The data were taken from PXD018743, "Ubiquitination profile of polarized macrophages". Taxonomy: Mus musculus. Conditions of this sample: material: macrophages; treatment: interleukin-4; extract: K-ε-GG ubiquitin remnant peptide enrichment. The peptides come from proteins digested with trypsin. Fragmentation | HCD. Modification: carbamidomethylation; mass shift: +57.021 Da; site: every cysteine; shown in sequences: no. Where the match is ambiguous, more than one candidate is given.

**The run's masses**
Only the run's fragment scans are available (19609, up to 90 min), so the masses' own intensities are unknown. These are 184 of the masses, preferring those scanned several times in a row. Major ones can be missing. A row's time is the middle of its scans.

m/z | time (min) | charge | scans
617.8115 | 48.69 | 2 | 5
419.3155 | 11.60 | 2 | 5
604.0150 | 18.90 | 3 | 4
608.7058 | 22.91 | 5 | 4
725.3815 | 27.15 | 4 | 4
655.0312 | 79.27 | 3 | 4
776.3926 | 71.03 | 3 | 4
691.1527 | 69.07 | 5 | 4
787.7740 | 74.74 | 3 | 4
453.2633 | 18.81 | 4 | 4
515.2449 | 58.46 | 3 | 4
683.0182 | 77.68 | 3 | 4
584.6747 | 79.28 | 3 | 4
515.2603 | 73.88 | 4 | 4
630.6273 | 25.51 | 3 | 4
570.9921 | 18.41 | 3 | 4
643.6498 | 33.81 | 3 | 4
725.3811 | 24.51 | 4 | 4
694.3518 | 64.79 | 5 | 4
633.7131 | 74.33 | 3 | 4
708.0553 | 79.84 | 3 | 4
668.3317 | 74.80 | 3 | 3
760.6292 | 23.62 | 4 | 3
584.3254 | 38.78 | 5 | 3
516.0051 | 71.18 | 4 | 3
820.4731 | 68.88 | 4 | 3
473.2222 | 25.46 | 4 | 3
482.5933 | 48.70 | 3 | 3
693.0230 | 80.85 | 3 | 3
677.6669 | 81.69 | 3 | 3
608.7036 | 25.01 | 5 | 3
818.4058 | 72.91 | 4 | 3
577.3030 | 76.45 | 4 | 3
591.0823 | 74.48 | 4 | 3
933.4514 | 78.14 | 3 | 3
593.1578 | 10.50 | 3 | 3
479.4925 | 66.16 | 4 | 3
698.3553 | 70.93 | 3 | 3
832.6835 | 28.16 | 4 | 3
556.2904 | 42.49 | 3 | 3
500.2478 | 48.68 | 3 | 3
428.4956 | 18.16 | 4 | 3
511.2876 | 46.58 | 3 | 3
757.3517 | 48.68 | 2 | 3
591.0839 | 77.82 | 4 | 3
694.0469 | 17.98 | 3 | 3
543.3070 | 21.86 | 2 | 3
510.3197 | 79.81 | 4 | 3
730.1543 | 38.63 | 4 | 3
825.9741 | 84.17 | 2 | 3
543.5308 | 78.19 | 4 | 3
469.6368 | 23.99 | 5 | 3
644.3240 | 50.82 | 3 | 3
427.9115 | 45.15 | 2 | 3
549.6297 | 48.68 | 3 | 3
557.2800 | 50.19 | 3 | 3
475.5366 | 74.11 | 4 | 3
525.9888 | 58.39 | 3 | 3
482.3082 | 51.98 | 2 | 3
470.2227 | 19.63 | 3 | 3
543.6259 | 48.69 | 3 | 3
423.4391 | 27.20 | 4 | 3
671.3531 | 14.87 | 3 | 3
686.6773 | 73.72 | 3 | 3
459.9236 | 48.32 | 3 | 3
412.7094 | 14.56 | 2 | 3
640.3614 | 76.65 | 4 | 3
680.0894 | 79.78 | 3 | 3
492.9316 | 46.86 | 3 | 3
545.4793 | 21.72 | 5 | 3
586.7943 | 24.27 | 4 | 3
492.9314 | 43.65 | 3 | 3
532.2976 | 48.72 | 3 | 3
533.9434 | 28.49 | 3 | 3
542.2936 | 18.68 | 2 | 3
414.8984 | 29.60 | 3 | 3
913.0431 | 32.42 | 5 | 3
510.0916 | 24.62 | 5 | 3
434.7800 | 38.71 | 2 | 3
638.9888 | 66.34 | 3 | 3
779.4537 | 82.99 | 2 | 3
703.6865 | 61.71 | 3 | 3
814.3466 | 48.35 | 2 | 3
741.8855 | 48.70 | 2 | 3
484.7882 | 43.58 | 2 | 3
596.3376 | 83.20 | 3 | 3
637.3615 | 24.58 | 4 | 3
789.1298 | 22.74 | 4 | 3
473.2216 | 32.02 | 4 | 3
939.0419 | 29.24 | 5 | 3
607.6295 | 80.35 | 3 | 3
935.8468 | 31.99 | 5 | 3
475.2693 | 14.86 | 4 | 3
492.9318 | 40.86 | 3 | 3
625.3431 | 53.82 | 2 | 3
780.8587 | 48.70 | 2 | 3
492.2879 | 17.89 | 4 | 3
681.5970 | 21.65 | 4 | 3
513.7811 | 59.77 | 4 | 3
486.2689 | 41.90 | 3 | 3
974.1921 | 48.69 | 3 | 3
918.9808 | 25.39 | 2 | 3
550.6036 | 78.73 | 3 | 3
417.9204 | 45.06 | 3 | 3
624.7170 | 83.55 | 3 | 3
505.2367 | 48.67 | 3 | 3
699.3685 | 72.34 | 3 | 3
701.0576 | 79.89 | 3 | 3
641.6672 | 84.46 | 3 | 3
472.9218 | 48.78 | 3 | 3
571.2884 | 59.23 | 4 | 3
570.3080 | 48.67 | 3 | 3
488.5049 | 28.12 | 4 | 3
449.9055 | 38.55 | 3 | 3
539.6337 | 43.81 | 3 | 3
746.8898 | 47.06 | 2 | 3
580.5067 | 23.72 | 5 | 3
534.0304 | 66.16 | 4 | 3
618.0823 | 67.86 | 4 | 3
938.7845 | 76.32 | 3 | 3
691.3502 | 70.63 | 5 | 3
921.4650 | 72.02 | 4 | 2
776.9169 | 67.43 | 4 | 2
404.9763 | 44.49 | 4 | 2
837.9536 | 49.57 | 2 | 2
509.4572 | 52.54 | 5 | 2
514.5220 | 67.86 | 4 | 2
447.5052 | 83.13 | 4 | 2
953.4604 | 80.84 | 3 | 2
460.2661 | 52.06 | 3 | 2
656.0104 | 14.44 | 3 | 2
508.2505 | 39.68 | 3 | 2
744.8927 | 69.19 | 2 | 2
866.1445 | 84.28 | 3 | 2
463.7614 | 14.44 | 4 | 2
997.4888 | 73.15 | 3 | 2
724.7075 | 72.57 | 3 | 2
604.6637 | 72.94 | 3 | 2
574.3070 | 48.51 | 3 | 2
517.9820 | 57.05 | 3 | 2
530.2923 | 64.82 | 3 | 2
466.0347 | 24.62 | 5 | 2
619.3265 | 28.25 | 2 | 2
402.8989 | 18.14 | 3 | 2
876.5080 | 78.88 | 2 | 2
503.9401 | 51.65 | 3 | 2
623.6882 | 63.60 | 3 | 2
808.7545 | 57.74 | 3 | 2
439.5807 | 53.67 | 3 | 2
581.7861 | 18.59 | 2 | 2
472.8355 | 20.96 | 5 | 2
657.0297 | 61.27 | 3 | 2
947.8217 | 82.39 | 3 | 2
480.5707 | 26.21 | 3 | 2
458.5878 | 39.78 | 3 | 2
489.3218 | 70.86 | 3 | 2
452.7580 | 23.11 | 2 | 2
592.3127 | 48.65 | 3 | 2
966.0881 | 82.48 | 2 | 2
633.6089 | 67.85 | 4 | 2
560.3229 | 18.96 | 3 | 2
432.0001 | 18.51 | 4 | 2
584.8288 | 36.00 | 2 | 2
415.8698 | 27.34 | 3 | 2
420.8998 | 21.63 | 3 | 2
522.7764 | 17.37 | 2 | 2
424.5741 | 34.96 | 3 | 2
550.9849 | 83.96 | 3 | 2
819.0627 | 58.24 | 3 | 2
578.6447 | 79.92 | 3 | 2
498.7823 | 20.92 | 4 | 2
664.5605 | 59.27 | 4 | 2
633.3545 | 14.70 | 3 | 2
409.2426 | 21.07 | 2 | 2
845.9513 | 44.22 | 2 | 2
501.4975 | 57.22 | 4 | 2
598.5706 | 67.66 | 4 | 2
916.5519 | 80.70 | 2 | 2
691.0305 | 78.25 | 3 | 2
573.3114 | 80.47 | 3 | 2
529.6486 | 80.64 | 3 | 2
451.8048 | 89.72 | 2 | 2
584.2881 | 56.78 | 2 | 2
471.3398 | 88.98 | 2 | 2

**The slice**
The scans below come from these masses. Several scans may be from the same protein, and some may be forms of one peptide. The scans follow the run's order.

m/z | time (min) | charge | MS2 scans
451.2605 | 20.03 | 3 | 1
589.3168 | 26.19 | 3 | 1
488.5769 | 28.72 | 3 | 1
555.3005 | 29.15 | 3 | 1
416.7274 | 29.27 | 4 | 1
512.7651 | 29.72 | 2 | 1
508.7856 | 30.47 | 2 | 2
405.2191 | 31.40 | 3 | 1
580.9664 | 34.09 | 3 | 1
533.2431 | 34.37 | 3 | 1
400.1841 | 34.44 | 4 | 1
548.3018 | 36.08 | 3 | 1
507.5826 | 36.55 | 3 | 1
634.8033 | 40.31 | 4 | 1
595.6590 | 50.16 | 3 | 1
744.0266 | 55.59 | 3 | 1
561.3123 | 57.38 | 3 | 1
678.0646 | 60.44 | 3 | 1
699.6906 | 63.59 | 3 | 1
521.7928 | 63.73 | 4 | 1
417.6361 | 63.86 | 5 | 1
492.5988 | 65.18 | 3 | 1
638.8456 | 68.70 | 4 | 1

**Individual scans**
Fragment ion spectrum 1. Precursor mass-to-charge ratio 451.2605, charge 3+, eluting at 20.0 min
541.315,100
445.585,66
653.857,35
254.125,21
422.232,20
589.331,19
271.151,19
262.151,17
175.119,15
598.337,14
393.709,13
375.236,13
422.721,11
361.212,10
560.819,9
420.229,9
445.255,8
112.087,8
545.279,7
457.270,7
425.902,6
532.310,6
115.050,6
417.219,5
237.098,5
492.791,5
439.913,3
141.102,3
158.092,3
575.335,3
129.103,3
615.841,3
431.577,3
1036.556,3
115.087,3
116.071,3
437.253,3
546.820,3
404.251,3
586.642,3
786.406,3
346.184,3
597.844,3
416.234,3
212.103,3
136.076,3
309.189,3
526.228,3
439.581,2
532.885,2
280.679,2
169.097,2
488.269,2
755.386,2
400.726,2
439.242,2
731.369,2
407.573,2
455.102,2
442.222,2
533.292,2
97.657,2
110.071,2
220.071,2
Candidates, best first: no reliable match

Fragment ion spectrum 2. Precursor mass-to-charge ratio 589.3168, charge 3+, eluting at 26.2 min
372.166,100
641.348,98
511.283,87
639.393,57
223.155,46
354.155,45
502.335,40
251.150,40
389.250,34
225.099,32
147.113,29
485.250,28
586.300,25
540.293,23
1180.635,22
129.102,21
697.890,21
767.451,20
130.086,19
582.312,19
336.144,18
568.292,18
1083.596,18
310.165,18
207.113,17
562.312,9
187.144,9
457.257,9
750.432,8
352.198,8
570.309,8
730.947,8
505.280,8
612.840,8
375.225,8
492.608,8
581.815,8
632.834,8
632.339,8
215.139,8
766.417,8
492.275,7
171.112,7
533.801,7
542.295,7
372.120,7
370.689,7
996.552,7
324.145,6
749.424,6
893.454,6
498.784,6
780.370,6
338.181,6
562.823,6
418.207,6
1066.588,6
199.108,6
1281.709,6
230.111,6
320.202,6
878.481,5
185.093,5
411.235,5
Candidates, best first:
* FSHITPSTQQHLK[+114.0429]K | 99%
Protein: Bax inhibitor 1 (Tmbim6, Q9D2C7)
Ions assigned: 129.102: y1-H2O; 130.086: y1-NH3; 147.113: y1; 171.112: internal-TP-CO; 185.093: internal-PS; 187.144: internal-IT-CO; 199.108: internal-TP; 207.113: a2; 215.139: internal-IT; 223.155: internal-HI-CO; 225.099: internal-SH; 230.111: internal-TQ; 251.150: internal-HI; 320.202: y4(2+); 338.181: internal-SHI; 352.198: internal-HIT; 354.155: b3-H2O; 372.166: b3; 389.250: y2; 457.257: a4; 485.250: b4; 498.784: y7(2+); 502.335: y3; 511.283: y12(3+); 540.293: y13(3+); 542.295: y8(2+); 568.292: b5-H2O; 581.815: y9-H2O(2+); 582.312: y9-NH3(2+); 586.300: b5; 632.339: y10-H2O(2+); 632.834: y10-NH3(2+); 639.393: y4; 641.348: y10(2+); 697.890: y11(2+); 750.432: y5-NH3; 766.417: y12(2+); 767.451: y5; 878.481: y6-NH3; 996.552: y7; 1083.596: y8; 1180.635: y9

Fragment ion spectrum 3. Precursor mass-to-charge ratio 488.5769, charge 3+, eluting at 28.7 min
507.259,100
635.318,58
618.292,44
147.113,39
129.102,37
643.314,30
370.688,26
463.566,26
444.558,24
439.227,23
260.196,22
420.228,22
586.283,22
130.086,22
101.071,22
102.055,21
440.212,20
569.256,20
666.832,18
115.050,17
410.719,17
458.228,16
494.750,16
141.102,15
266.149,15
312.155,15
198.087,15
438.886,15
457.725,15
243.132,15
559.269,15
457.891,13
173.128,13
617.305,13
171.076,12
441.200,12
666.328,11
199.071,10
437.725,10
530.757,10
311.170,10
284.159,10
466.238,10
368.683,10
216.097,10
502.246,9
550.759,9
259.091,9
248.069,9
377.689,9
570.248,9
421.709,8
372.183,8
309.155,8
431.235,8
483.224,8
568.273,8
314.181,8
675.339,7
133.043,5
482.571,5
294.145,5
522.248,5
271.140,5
Candidates, best first:
* QSLEEK[+114.0429]QSCLK | 99%
Protein: Endothelin receptor type B (Ednrb, P48302)
Ions assigned: 101.071: a1; 102.055: Imm-E; 129.102: y1-H2O; 130.086: y1-NH3; 133.043: Imm-C(cam); 147.113: y1; 198.087: b2-H2O; 199.071: b2-NH3; 216.097: b2; 243.132: internal-LE; 248.069: internal-SC; 259.091: internal-EE; 260.196: y2; 309.155: y5-H2O(2+); 311.170: b3-H2O; 312.155: b3-NH3; 420.228: y3; 439.227: y6(2+); 440.212: b4-H2O; 441.200: b4-NH3; 458.228: b4; 482.571: precursor-H2O(3+); 494.750: y7-H2O(2+); 507.259: y4; 559.269: y8-H2O(2+); 568.273: y8(2+); 569.256: b5-H2O; 617.305: y5-H2O; 618.292: y5-NH3; 635.318: y5

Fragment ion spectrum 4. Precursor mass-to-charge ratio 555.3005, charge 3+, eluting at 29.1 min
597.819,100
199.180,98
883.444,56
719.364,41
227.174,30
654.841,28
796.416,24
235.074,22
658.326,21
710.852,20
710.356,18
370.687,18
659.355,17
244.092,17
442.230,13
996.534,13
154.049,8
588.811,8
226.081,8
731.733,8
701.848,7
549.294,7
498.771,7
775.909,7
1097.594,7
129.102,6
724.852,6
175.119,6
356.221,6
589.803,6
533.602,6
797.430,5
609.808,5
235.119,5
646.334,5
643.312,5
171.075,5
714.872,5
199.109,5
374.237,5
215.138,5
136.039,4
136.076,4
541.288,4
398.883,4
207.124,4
Candidates, best first:
* LLENPTISHQK[+114.0429]NR | 99%
Protein: Condensin complex subunit 1 (Ncapd2, Q8K2Z4)
Ions assigned: 175.119: y1; 199.109: internal-PT; 199.180: a2; 215.138: internal-TI; 226.081: internal-EN-H2O; 227.174: b2; 244.092: internal-EN; 356.221: b3; 442.230: y6(2+); 498.771: y7(2+); 549.294: y8(2+); 588.811: y9-H2O(2+); 597.819: y9(2+); 646.334: y10-NH3(2+); 654.841: y10(2+); 659.355: y4; 710.356: y11-H2O(2+); 710.852: y11-NH3(2+); 719.364: y11(2+); 775.909: y12(2+); 796.416: y5; 883.444: y6; 996.534: y7; 1097.594: y8

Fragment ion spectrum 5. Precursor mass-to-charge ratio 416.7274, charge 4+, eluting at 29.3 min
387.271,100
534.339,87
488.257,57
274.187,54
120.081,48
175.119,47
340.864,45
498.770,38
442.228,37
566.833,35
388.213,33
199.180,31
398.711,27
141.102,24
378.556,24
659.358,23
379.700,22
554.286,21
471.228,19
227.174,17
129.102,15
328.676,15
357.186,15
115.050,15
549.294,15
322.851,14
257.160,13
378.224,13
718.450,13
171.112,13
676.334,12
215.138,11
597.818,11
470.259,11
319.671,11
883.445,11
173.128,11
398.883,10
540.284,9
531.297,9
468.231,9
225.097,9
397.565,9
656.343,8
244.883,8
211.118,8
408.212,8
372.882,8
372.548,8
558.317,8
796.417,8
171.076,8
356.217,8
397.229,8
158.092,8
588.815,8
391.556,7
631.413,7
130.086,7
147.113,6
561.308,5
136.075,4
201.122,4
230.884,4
Same neutral mass as scan 4, in a different charge state and at about the same time. Recurring here: that scan's y1, y4, y5, y6, y6(2+), y7(2+), y8(2+) and y9(2+).
Candidates, best first:
* LLENPTISHQK[+114.0429]NR | 99%
Protein: Condensin complex subunit 1 (Ncapd2, Q8K2Z4)
Ions assigned: 158.092: y1-NH3; 175.119: y1; 199.180: a2; 227.174: b2; 356.217: b3; 398.711: y5(2+); 398.883: y9(3+); 442.228: y6(2+); 470.259: b4; 498.770: y7(2+); 531.297: y3; 540.284: y8-H2O(2+); 549.294: y8(2+); 588.815: y9-H2O(2+); 597.818: y9(2+); 659.358: y4; 796.417: y5; 883.445: y6

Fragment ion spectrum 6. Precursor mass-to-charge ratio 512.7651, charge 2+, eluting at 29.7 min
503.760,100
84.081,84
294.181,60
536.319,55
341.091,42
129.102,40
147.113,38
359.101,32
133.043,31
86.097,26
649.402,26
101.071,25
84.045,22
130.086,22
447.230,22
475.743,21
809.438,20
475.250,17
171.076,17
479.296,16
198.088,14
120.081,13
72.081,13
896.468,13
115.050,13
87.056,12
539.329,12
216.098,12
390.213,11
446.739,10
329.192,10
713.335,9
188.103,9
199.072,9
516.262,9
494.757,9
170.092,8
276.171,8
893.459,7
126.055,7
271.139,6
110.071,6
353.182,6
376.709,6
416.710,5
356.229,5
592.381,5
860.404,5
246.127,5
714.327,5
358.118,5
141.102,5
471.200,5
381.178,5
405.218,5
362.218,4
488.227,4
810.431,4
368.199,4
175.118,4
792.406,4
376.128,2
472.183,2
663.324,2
Candidates, best first:
* QSCLK[+114.0429]FK | 99%
Protein: Endothelin receptor type B (Ednrb, P48302)
Ions assigned: 84.045: Imm-Q-NH3; 84.081: Imm-K-NH3; 86.097: Imm-L/I; 101.071: a1; 120.081: Imm-F; 129.102: y1-H2O; 130.086: y1-NH3; 133.043: Imm-C(cam); 147.113: y1; 188.103: a2; 198.088: b2-H2O; 199.072: b2-NH3; 216.098: b2; 276.171: y2-H2O; 294.181: y2; 356.229: internal-LK[+114.0429]; 358.118: b3-H2O; 359.101: b3-NH3; 362.218: internal-K[+114.0429]F-CO; 376.128: b3; 390.213: internal-K[+114.0429]F; 405.218: y5(2+); 471.200: b4-H2O; 472.183: b4-NH3; 503.760: precursor-H2O(2+); 516.262: internal-CLK[+114.0429]; 536.319: y3; 649.402: y4; 663.324: internal-CLK[+114.0429]F; 713.335: b5-H2O; 714.327: b5-NH3; 792.406: y5-NH3; 809.438: y5; 860.404: b6-H2O; 896.468: y6

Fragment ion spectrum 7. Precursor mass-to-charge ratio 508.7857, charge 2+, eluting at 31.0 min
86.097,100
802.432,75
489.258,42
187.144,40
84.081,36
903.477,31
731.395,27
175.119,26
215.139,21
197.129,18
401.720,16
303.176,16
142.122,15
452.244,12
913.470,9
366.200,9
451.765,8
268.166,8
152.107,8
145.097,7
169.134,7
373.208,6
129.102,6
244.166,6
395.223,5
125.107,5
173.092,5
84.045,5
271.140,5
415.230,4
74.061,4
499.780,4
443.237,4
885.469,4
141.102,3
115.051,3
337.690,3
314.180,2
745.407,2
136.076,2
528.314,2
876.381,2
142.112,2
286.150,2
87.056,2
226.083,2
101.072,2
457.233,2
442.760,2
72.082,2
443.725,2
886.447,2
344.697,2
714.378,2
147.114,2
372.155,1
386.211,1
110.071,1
Candidates, best first:
* LTAK[+114.0429]WQR | 99%
Protein: P2Y purinoceptor 6 (P2ry6, Q9ERK9)
Ions assigned: 74.061: Imm-T; 84.045: Imm-Q-NH3; 86.097: Imm-L/I; 101.072: Imm-Q; 145.097: internal-TA-CO; 173.092: internal-TA; 175.119: y1; 187.144: a2; 197.129: b2-H2O; 215.139: b2; 268.166: b3-H2O; 286.150: y2-NH3; 303.176: y2; 314.180: internal-AK[+114.0429]; 366.200: y4(2+); 401.720: y5(2+); 415.230: internal-TAK[+114.0429]; 443.237: y6-H2O(2+); 452.244: y6(2+); 489.258: y3; 499.780: precursor-H2O(2+); 528.314: b4; 731.395: y4; 802.432: y5; 885.469: y6-H2O; 886.447: y6-NH3; 903.477: y6

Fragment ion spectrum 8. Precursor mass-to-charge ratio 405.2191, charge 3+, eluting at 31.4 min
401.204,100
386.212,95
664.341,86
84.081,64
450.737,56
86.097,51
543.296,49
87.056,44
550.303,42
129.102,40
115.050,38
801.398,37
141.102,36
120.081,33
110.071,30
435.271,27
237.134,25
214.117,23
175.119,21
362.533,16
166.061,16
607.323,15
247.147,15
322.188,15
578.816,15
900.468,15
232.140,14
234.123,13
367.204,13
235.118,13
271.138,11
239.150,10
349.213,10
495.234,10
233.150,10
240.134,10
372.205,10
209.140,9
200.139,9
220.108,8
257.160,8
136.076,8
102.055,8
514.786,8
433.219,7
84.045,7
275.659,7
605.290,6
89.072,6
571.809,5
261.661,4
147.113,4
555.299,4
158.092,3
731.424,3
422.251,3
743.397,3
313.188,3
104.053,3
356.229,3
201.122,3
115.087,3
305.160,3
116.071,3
Candidates, best first:
* AK[+114.0429]VHGGDLFR | 99%
Protein: Neurexophilin and PC-esterase domain family, member 5 (Nxpe5, E0CX47)
Ions assigned: 86.097: Imm-L/I; 87.056: internal-GG-CO; 110.071: Imm-H; 115.050: internal-GG; 120.081: Imm-F; 158.092: y1-NH3; 175.119: y1; 209.140: internal-VH-CO; 237.134: internal-VH; 275.659: b4(2+); 305.160: y2-NH3; 322.188: y2; 401.204: y7(2+); 435.271: y3; 450.737: y8(2+); 550.303: b4; 571.809: y9(2+); 607.323: b5; 801.398: y7; 900.468: y8

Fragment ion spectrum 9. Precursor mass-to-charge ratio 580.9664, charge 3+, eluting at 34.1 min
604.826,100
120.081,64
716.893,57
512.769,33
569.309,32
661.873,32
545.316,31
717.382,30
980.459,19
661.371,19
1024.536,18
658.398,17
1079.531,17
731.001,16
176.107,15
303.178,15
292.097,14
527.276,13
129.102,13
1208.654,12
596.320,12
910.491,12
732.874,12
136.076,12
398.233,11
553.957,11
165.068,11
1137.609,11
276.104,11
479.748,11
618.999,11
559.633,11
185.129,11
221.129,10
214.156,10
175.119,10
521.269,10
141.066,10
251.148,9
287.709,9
Candidates, best first:
* SGM[+15.9949]QIALNDHLK[+114.0429]QR | 99%
Protein: Endothelin receptor type B (Ednrb, P48302)
Ions assigned: 175.119: y1; 185.129: internal-IA; 251.148: internal-HL; 276.104: internal-M[+15.9949]Q; 292.097: b3; 303.178: y2; 398.233: y5(2+); 512.769: y7(2+); 545.316: y3; 559.633: precursor-CH4SO(3+); 569.309: y8(2+); 596.320: y9-NH3(2+); 604.826: y9(2+); 658.398: y4; 661.371: y10(2+); 716.893: y11-NH3(2+); 910.491: y6; 1024.536: y7; 1137.609: y8; 1208.654: y9

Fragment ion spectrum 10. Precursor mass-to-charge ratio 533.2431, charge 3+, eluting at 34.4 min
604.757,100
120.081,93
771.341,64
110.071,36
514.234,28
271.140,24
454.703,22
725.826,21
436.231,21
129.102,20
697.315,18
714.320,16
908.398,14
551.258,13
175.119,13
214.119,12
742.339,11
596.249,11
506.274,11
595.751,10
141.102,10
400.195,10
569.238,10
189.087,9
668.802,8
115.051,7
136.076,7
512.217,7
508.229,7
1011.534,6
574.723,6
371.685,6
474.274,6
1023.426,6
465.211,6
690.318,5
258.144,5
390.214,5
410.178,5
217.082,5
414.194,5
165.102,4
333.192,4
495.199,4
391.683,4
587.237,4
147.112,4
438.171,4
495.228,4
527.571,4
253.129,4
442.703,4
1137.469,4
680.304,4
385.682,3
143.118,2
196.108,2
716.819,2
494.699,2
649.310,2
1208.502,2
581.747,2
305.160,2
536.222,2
Candidates, best first:
* FK[+114.0429]ANDHGYDNFR | 99%
Protein: Endothelin receptor type B (Ednrb, P48302)
Ions assigned: 110.071: Imm-H; 120.081: Imm-F; 136.076: Imm-Y; 175.119: y1; 305.160: y2-NH3; 390.214: b2; 414.194: b6(2+); 436.231: y3; 438.171: internal-ANDH; 442.703: b7(2+); 454.703: y7(2+); 512.217: y8(2+); 527.571: precursor-NH3(3+); 551.258: y4; 569.238: y9(2+); 581.747: b9(2+); 595.751: y10-H2O(2+); 596.249: y10-NH3(2+); 604.757: y10(2+); 690.318: b5; 714.320: y5; 716.819: y11-H2O(2+); 725.826: y11(2+); 771.341: y6; 908.398: y7; 1023.426: y8; 1137.469: y9; 1208.502: y10

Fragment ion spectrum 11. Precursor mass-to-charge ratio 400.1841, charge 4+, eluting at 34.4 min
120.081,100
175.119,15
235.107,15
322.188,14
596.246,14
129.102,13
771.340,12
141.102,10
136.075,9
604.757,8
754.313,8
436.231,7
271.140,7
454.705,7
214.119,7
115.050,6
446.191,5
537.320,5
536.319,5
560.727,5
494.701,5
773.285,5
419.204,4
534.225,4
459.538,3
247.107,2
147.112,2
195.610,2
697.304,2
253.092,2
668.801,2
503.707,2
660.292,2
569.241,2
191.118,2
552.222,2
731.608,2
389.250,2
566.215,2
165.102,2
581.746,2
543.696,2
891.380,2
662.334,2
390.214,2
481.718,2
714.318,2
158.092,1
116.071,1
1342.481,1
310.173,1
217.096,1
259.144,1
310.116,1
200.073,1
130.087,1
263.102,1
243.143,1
The same neutral mass as scan 10, in a different charge state and at about the same time. The peaks in common include scan 10's b9(2+), y1, y3, y5, y6, y7(2+), y9(2+) and y10(2+).
Candidates, best first:
* FK[+114.0429]ANDHGYDNFR | 99%
Protein: Endothelin receptor type B (Ednrb, P48302)
Ions assigned: 120.081: Imm-F; 136.075: Imm-Y; 158.092: y1-NH3; 175.119: y1; 195.610: b2(2+); 253.092: internal-DH; 310.116: internal-DHG; 322.188: y2; 390.214: b2; 419.204: y3-NH3; 436.231: y3; 446.191: y7-NH3(2+); 454.705: y7(2+); 503.707: y8-NH3(2+); 534.225: y4-NH3; 560.727: y9-NH3(2+); 569.241: y9(2+); 581.746: b9(2+); 596.246: y10-NH3(2+); 604.757: y10(2+); 697.304: y5-NH3; 714.318: y5; 754.313: y6-NH3; 771.340: y6; 891.380: y7-NH3

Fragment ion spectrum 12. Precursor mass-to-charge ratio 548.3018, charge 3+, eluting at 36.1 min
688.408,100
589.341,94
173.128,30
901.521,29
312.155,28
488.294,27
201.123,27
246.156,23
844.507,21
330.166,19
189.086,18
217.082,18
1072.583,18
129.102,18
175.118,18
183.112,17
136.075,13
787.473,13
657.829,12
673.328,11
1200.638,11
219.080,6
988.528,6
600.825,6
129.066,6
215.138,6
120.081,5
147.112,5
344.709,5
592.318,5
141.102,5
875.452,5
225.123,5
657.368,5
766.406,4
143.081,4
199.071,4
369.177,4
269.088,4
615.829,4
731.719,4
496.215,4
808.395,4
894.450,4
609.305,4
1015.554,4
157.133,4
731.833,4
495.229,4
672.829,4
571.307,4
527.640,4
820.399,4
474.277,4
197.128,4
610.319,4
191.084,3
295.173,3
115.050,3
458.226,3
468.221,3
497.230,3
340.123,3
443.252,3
Candidates, best first:
* ISELGAGNGGVVTK[+114.0429]AR | 99%
Protein: Dual specificity mitogen-activated protein kinase kinase 2 (Map2k2, Q63932)
Ions assigned: 115.050: internal-GG; 129.066: internal-GA; 173.128: a2; 175.118: y1; 183.112: b2-H2O; 189.086: internal-SE-CO; 199.071: internal-SE-H2O; 201.123: b2; 217.082: internal-SE; 246.156: y2; 295.173: y4(2+); 312.155: b3-H2O; 330.166: b3; 344.709: y5(2+); 443.252: b4; 488.294: y3; 571.307: b6; 589.341: y4; 592.318: y12-NH3(2+); 600.825: y12(2+); 610.319: b7-H2O; 657.368: y13(2+); 688.408: y5; 787.473: y6; 844.507: y7; 901.521: y8; 1015.554: y9; 1072.583: y10; 1200.638: y12

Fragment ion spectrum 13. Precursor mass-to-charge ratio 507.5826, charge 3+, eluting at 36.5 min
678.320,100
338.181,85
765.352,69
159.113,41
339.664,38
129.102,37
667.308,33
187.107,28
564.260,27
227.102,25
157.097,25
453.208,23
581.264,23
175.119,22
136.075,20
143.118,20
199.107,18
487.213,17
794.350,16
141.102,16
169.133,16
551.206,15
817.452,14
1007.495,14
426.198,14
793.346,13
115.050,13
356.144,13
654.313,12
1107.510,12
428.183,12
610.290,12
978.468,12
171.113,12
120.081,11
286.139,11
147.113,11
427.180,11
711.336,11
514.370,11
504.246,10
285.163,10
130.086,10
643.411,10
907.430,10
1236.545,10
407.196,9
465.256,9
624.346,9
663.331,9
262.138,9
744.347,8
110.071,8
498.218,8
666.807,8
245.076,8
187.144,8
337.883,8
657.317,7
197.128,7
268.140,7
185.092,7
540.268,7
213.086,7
Candidates, best first:
* VGLDEK[+114.0429]SPQDYR | 99%
Protein: Condensin complex subunit 1 (Ncapd2, Q8K2Z4)
Ions assigned: 129.102: a2; 136.075: Imm-Y; 143.118: internal-GL-CO; 157.097: b2; 171.113: internal-GL; 175.119: y1; 185.092: internal-SP; 245.076: internal-DE; 286.139: internal-GLD; 338.181: y2; 339.664: y5(2+); 453.208: y3; 487.213: internal-DEK[+114.0429]; 504.246: y7(2+); 581.264: y4; 678.320: y5; 711.336: y11(2+); 765.352: y6; 1007.495: y7

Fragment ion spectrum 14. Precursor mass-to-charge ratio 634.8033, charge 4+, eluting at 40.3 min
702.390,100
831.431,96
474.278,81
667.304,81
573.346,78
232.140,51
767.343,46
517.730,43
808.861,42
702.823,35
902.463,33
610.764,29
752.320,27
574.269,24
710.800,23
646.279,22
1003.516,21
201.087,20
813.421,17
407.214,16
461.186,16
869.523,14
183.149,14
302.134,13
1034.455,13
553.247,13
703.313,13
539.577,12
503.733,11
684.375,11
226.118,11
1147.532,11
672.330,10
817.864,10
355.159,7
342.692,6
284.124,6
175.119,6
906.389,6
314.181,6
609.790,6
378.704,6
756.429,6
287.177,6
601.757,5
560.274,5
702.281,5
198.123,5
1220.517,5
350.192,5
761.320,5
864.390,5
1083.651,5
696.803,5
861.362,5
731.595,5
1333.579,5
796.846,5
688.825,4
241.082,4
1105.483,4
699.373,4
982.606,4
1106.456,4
Candidates, best first:
* LPQEEGDHQIADAETAEEVK[+114.0429]GR | 99%
Protein: Condensin complex subunit 1 (Ncapd2, Q8K2Z4)
Ions assigned: 175.119: y1; 183.149: a2; 198.123: internal-PQ-CO; 201.087: internal-AE; 226.118: internal-PQ; 232.140: y2; 284.124: internal-AET-H2O; 287.177: y4(2+); 302.134: internal-AET; 342.692: y5-H2O(2+); 355.159: internal-PQE; 407.214: y6-H2O(2+); 474.278: y3; 517.730: b9(2+); 573.346: y4; 574.269: b10(2+); 609.790: b11(2+); 667.304: b12(2+); 684.375: y5-H2O; 702.390: y5; 702.823: b13(2+); 767.343: b14(2+); 808.861: b15-H2O(2+); 813.421: y6-H2O; 817.864: b15(2+); 831.431: y6; 902.463: y7; 906.389: b8; 1003.516: y8; 1034.455: b9; 1147.532: b10

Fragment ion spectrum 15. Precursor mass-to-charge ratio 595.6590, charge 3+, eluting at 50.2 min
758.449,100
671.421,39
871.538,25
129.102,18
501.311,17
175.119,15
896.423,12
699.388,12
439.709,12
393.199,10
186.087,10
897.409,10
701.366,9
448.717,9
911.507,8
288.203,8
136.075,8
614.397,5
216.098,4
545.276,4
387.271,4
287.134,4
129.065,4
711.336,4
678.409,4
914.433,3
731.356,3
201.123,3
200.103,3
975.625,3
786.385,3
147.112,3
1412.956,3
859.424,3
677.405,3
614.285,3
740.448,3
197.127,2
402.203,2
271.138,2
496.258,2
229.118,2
Candidates, best first:
* QATK[+114.0429]DAGQISGLNVLR | 99%
Protein: Stress-70 protein, mitochondrial (Hspa9, P38647)
Ions assigned: 129.065: internal-AG; 175.119: y1; 186.087: internal-GQ; 200.103: b2; 201.123: internal-IS; 288.203: y2; 387.271: y3; 448.717: b8-H2O(2+); 501.311: y4; 614.397: y5; 671.421: y6; 711.336: b6-H2O; 740.448: y7-H2O; 758.449: y7; 786.385: b7; 871.538: y8; 896.423: b8-H2O; 897.409: b8-NH3; 914.433: b8

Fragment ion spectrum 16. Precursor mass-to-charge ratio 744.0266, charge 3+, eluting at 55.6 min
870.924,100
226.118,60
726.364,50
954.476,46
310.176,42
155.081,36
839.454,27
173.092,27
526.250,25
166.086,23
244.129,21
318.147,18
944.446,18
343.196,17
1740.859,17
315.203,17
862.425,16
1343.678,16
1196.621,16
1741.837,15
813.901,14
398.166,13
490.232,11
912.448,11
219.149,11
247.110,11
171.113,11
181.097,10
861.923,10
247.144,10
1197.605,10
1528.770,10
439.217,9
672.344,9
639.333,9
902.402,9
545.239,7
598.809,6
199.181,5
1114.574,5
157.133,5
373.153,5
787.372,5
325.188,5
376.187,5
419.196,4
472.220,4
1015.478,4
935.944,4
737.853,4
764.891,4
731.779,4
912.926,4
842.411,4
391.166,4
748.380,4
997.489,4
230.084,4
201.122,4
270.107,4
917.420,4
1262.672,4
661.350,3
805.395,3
Candidates, best first:
* ATAVM[+15.9949]PDGQFK[+114.0429]DISLSEYK | 99%
Protein: Peroxiredoxin-1 (Prdx1, P35700)
Ions assigned: 155.081: b2-H2O; 171.113: internal-AV; 173.092: b2; 201.122: internal-IS; 226.118: b3-H2O; 244.129: b3; 247.110: internal-VM[+15.9949]; 270.107: internal-PDG; 310.176: y2; 315.203: a4; 318.147: internal-AVM[+15.9949]; 325.188: b4-H2O; 343.196: b4; 398.166: internal-PDGQ; 419.196: internal-TAVM[+15.9949]; 439.217: y3; 472.220: b5-H2O; 490.232: b5; 526.250: y4; 545.239: internal-PDGQF; 598.809: y9(2+); 639.333: y5; 672.344: y10(2+); 726.364: y6; 764.891: y12(2+); 787.372: b14-H2O(2+); 839.454: y7; 861.923: y14-H2O(2+); 862.425: y14-H2O(2+)+i; 870.924: y14(2+); 912.448: y15-CH4SO(2+); 944.446: y15(2+); 954.476: y8; 1196.621: y9; 1343.678: y10; 1528.770: y12; 1740.859: y14

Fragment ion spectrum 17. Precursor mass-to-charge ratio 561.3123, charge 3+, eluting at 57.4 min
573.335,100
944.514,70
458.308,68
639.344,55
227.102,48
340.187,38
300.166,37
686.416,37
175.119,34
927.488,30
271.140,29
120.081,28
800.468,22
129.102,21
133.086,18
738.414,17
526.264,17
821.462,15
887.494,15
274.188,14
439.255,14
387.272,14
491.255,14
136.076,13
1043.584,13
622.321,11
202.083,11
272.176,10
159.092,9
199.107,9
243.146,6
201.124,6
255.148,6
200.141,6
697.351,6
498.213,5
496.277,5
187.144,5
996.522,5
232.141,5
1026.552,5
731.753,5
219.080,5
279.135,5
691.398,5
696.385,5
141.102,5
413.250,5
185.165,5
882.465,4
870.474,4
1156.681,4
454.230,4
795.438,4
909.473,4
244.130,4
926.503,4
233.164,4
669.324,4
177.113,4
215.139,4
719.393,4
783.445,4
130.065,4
Candidates, best first:
* GK[+114.0429]PEIVGSNLDALVR | 99%
Protein: Condensin complex subunit 1 (Ncapd2, Q8K2Z4)
Ions assigned: 175.119: y1; 199.107: internal-PE-CO; 202.083: internal-SN; 227.102: internal-PE; 244.130: internal-VGS; 272.176: a2; 274.188: y2; 300.166: b2; 340.187: internal-PEI; 387.272: y3; 439.255: internal-PEIV; 458.308: y4; 496.277: internal-PEIVG; 526.264: b4; 573.335: y5; 622.321: b5-NH3; 639.344: b5; 686.416: y6; 738.414: b6; 795.438: b7; 800.468: y7; 870.474: y8-NH3; 882.465: b8; 887.494: y8; 926.503: y9-H2O; 927.488: y9-NH3; 944.514: y9; 1026.552: y10-NH3; 1043.584: y10; 1156.681: y11

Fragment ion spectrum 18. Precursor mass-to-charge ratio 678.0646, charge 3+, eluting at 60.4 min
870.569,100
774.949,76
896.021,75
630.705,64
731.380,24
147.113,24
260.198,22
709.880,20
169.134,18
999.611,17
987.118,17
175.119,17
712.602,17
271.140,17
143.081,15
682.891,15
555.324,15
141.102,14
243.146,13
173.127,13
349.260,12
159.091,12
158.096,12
Candidates, best first:
* AAVK[+114.0429]ALLDHEPSTLVIIK | 99%
Protein: Neurexophilin and PC-esterase domain family, member 5 (Nxpe5, E0CX47)
Ions assigned: 143.081: b2; 147.113: y1; 260.198: y2; 555.324: b5; 630.705: y16(3+); 682.891: y12(2+); 774.949: y14(2+); 870.569: y8; 896.021: y15(2+); 999.611: y9

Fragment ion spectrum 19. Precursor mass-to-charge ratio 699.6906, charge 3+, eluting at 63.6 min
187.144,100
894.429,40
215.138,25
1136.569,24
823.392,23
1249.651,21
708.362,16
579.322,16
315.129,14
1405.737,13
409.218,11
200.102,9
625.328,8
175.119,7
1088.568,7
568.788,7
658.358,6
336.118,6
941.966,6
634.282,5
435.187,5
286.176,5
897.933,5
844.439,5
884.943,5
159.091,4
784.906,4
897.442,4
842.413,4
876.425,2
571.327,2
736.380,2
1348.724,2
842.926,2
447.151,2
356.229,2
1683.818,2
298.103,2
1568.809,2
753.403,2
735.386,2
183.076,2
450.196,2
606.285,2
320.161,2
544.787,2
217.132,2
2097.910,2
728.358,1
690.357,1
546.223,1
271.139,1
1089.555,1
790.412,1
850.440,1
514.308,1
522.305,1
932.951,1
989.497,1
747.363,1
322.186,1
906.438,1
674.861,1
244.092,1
Candidates, best first:
* TIAQDYGVLK[+114.0429]ADEGISFR | 99%
Protein: Peroxiredoxin-1 (Prdx1, P35700)
Ions assigned: 175.119: y1; 187.144: a2; 200.102: internal-AQ; 215.138: b2; 244.092: internal-QD; 286.176: b3; 315.129: internal-AQD; 320.161: internal-YGV; 322.186: y2; 336.118: internal-DYG; 356.229: internal-LK[+114.0429]; 409.218: y3; 435.187: internal-DYGV; 522.305: y4; 568.788: y9(2+); 579.322: y5; 625.328: y10(2+); 674.861: y11(2+); 690.357: y6-H2O; 708.362: y6; 784.906: y13(2+); 823.392: y7; 842.413: y14(2+); 876.425: y8-H2O; 894.429: y8; 897.442: y15-H2O(2+); 897.933: y15-NH3(2+); 906.438: y15(2+); 932.951: y16-H2O(2+); 941.966: y16(2+); 989.497: y17-H2O(2+); 1136.569: y9; 1249.651: y10; 1348.724: y11; 1405.737: y12; 1568.809: y13; 1683.818: y14

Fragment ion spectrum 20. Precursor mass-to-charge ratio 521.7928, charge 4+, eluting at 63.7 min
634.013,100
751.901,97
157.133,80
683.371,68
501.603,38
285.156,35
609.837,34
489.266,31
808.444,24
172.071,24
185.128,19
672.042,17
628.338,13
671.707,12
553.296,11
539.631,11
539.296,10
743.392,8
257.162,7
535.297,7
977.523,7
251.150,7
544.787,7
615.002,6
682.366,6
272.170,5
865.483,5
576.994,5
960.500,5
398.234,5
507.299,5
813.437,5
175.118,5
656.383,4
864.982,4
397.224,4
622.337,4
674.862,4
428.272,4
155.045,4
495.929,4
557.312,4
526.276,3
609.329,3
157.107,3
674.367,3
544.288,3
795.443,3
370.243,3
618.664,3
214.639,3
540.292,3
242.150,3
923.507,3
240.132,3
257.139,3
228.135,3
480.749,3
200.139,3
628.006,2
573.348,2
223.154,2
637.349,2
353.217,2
Candidates, best first:
* ALGNLLHFLQPSHVERPR | 99%
Protein: HEAT repeat-containing protein 6 (Heatr6, Q6P1G0)
Ions assigned: 157.107: y1-H2O; 157.133: a2; 172.071: internal-GN; 175.118: y1; 185.128: b2; 200.139: internal-NL-CO; 214.639: y3(2+); 223.154: internal-LH-CO; 228.135: internal-NL; 242.150: b3; 251.150: internal-LH; 272.170: y2; 285.156: internal-LGN; 397.224: y6(2+); 428.272: y3; 480.749: y8-NH3(2+); 489.266: y8(2+); 501.603: y12(3+); 526.276: internal-HFLQ; 539.296: y13(3+); 539.631: y13(3+)+i; 540.292: y4-NH3; 544.288: y9-H2O(2+); 544.787: y9-NH3(2+); 553.296: y9(2+); 557.312: y4; 576.994: y14(3+); 609.837: y10(2+); 615.002: y15(3+); 634.013: y16(3+); 637.349: b17(3+); 656.383: y5; 671.707: y17(3+); 672.042: y17(3+)+i; 674.367: y11-H2O(2+); 674.862: y11-NH3(2+); 683.371: y11(2+); 743.392: y12-NH3(2+); 751.901: y12(2+); 808.444: y13(2+); 864.982: y14(2+); 865.483: y14(2+)+i; 960.500: y8-NH3; 977.523: y8

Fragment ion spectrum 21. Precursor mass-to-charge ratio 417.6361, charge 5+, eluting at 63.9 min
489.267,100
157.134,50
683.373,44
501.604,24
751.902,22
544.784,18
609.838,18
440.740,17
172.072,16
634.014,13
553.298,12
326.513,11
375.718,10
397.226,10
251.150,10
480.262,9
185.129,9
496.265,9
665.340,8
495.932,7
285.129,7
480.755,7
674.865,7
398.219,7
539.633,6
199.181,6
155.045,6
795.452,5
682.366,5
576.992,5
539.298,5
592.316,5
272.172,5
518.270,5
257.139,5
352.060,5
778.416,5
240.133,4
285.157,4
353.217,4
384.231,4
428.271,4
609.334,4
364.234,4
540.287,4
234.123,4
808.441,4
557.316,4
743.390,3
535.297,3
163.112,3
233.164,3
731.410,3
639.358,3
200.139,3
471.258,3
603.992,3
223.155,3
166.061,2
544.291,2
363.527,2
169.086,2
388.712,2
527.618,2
Same neutral mass as scan 20, at another charge and at about the same time. Shared peaks include that scan's y10(2+), y11(2+), y12(2+), y12(3+), y13(2+), y13(3+), y14(3+) and y16(3+).
Candidates, best first:
* ALGNLLHFLQPSHVERPR | 99%
Protein: HEAT repeat-containing protein 6 (Heatr6, Q6P1G0)
Ions assigned: 157.134: a2; 172.072: internal-GN; 185.129: b2; 223.155: internal-LH-CO; 251.150: internal-LH; 272.172: y2; 285.157: internal-LGN; 326.513: y8(3+); 364.234: internal-LLH; 388.712: y6-NH3(2+); 397.226: y6(2+); 398.219: internal-LHF; 428.271: y3; 440.740: y7(2+); 480.262: y8-H2O(2+); 480.755: y8-NH3(2+); 489.267: y8(2+); 501.604: y12(3+); 539.298: y13(3+); 539.633: y13(3+)+i; 540.287: y4-NH3; 544.291: y9-H2O(2+); 544.784: y9-NH3(2+); 553.298: y9(2+); 557.316: y4; 576.992: y14(3+); 609.838: y10(2+); 634.014: y16(3+); 639.358: y5-NH3; 674.865: y11-NH3(2+); 683.373: y11(2+); 743.390: y12-NH3(2+); 751.902: y12(2+); 808.441: y13(2+)

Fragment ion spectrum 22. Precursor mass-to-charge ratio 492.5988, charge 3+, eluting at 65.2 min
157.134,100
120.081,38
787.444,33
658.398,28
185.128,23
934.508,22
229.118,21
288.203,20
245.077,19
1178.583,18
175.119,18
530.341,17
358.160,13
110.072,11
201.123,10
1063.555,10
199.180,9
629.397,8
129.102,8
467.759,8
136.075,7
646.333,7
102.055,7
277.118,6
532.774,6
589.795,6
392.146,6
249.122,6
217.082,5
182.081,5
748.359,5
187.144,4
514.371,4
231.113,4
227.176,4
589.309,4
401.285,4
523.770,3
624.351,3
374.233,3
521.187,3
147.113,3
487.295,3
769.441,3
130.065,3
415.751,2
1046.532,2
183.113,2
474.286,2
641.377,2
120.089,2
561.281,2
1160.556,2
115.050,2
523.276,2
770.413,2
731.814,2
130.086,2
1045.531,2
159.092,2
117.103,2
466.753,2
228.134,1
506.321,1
Candidates, best first:
* AIIDEFEQK[+114.0429]LR | 99%
Protein: Condensin complex subunit 1 (Ncapd2, Q8K2Z4)
Ions assigned: 102.055: Imm-E; 120.081: Imm-F; 157.134: a2; 175.119: y1; 185.128: b2; 199.180: internal-II-CO; 201.123: internal-ID-CO; 217.082: internal-DE-CO; 227.176: internal-II; 229.118: internal-ID; 245.077: internal-DE; 249.122: internal-EF-CO; 277.118: internal-EF; 288.203: y2; 358.160: internal-IDE; 392.146: internal-DEF; 467.759: y6(2+); 521.187: internal-DEFE; 523.276: y7-H2O(2+); 523.770: y7-NH3(2+); 530.341: y3; 589.795: y8(2+); 641.377: y4-NH3; 646.333: y9(2+); 658.398: y4; 769.441: y5-H2O; 770.413: y5-NH3; 787.444: y5; 934.508: y6; 1045.531: y7-H2O; 1046.532: y7-NH3; 1063.555: y7; 1160.556: y8-H2O; 1178.583: y8

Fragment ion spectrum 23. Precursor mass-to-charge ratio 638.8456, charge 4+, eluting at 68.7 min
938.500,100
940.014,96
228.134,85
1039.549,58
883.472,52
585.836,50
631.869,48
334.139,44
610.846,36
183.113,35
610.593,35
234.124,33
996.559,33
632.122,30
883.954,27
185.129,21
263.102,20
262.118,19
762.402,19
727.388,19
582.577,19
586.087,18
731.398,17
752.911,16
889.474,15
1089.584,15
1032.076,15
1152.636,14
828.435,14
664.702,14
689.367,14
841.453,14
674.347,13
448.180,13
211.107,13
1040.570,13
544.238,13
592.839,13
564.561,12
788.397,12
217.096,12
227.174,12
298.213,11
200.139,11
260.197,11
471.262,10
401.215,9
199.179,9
Candidates, best first:
* INFDALLK[+114.0429]FSHITPSTQQHLK | 99%
Protein: Bax inhibitor 1 (Tmbim6, Q9D2C7)
Ions assigned: 185.129: internal-AL; 199.179: internal-LL-CO; 200.139: a2; 211.107: b2-NH3; 227.174: internal-LL; 228.134: b2; 234.124: internal-NF-CO; 260.197: y2; 262.118: internal-NF; 263.102: internal-FD; 298.213: internal-ALL; 334.139: internal-FDA; 448.180: internal-NFDA; 544.238: b5-NH3; 664.702: y16(3+); 674.347: b6; 762.402: y13(2+); 841.453: y7; 883.472: y14(2+); 938.500: y8; 940.014: y15(2+); 996.559: y16(2+); 1032.076: y17(2+); 1039.549: y9; 1089.584: y18(2+); 1152.636: y10

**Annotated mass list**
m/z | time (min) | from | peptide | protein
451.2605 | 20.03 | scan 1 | unassigned | -
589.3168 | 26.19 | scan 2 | FSHITPSTQQHLK[+114.0429]K | Tmbim6
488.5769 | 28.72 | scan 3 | QSLEEK[+114.0429]QSCLK | Ednrb
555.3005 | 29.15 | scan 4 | LLENPTISHQK[+114.0429]NR | Ncapd2
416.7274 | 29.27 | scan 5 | LLENPTISHQK[+114.0429]NR | Ncapd2
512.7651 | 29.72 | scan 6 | QSCLK[+114.0429]FK | Ednrb
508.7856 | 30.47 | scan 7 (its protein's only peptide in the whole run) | LTAK[+114.0429]WQR | P2ry6 (rests on one peptide)
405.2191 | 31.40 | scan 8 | AK[+114.0429]VHGGDLFR | Nxpe5
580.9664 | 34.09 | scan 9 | SGM[+15.9949]QIALNDHLK[+114.0429]QR | Ednrb
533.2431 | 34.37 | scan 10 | FK[+114.0429]ANDHGYDNFR | Ednrb
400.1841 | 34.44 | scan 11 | FK[+114.0429]ANDHGYDNFR | Ednrb
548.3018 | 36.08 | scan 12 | ISELGAGNGGVVTK[+114.0429]AR | Map2k2
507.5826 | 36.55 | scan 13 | VGLDEK[+114.0429]SPQDYR | Ncapd2
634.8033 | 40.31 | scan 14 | LPQEEGDHQIADAETAEEVK[+114.0429]GR | Ncapd2
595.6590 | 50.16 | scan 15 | QATK[+114.0429]DAGQISGLNVLR | Hspa9
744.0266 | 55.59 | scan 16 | ATAVM[+15.9949]PDGQFK[+114.0429]DISLSEYK | Prdx1
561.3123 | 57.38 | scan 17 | GK[+114.0429]PEIVGSNLDALVR | Ncapd2
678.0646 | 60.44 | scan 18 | AAVK[+114.0429]ALLDHEPSTLVIIK | Nxpe5
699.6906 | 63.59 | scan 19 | TIAQDYGVLK[+114.0429]ADEGISFR | Prdx1
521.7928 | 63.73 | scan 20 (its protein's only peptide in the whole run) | ALGNLLHFLQPSHVERPR | Heatr6 (rests on one peptide)
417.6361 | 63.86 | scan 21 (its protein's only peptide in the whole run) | ALGNLLHFLQPSHVERPR | Heatr6 (rests on one peptide)
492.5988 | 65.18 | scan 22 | AIIDEFEQK[+114.0429]LR | Ncapd2
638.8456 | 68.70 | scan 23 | INFDALLK[+114.0429]FSHITPSTQQHLK | Tmbim6

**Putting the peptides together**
- Scans 2 and 23: 2 peptides of Bax inhibitor 1 (Tmbim6, Q9D2C7). These scans cover residues 8-29 of its 237 residues.
- Scans 3, 6, 9, 10 and 11: 4 peptides of Endothelin receptor type B (Ednrb, P48302). These scans cover residues 305-318 and 412-434 of its 442 residues.
- Scans 4, 5, 13, 14, 17 and 22: 5 peptides of Condensin complex subunit 1 (Ncapd2, Q8K2Z4). These scans cover residues 205-217, 496-517, 774-800 and 1270-1280 of its 1392 residues.
- Scans 8 and 18: 2 peptides of Neurexophilin and PC-esterase domain family, member 5 (Nxpe5, E0CX47). These scans cover residues 117-126 and 476-493 of its 564 residues.
- Scans 16 and 19: 2 peptides of Peroxiredoxin-1 (Prdx1, P35700). These scans cover residues 17-35 and 111-128 of its 199 residues.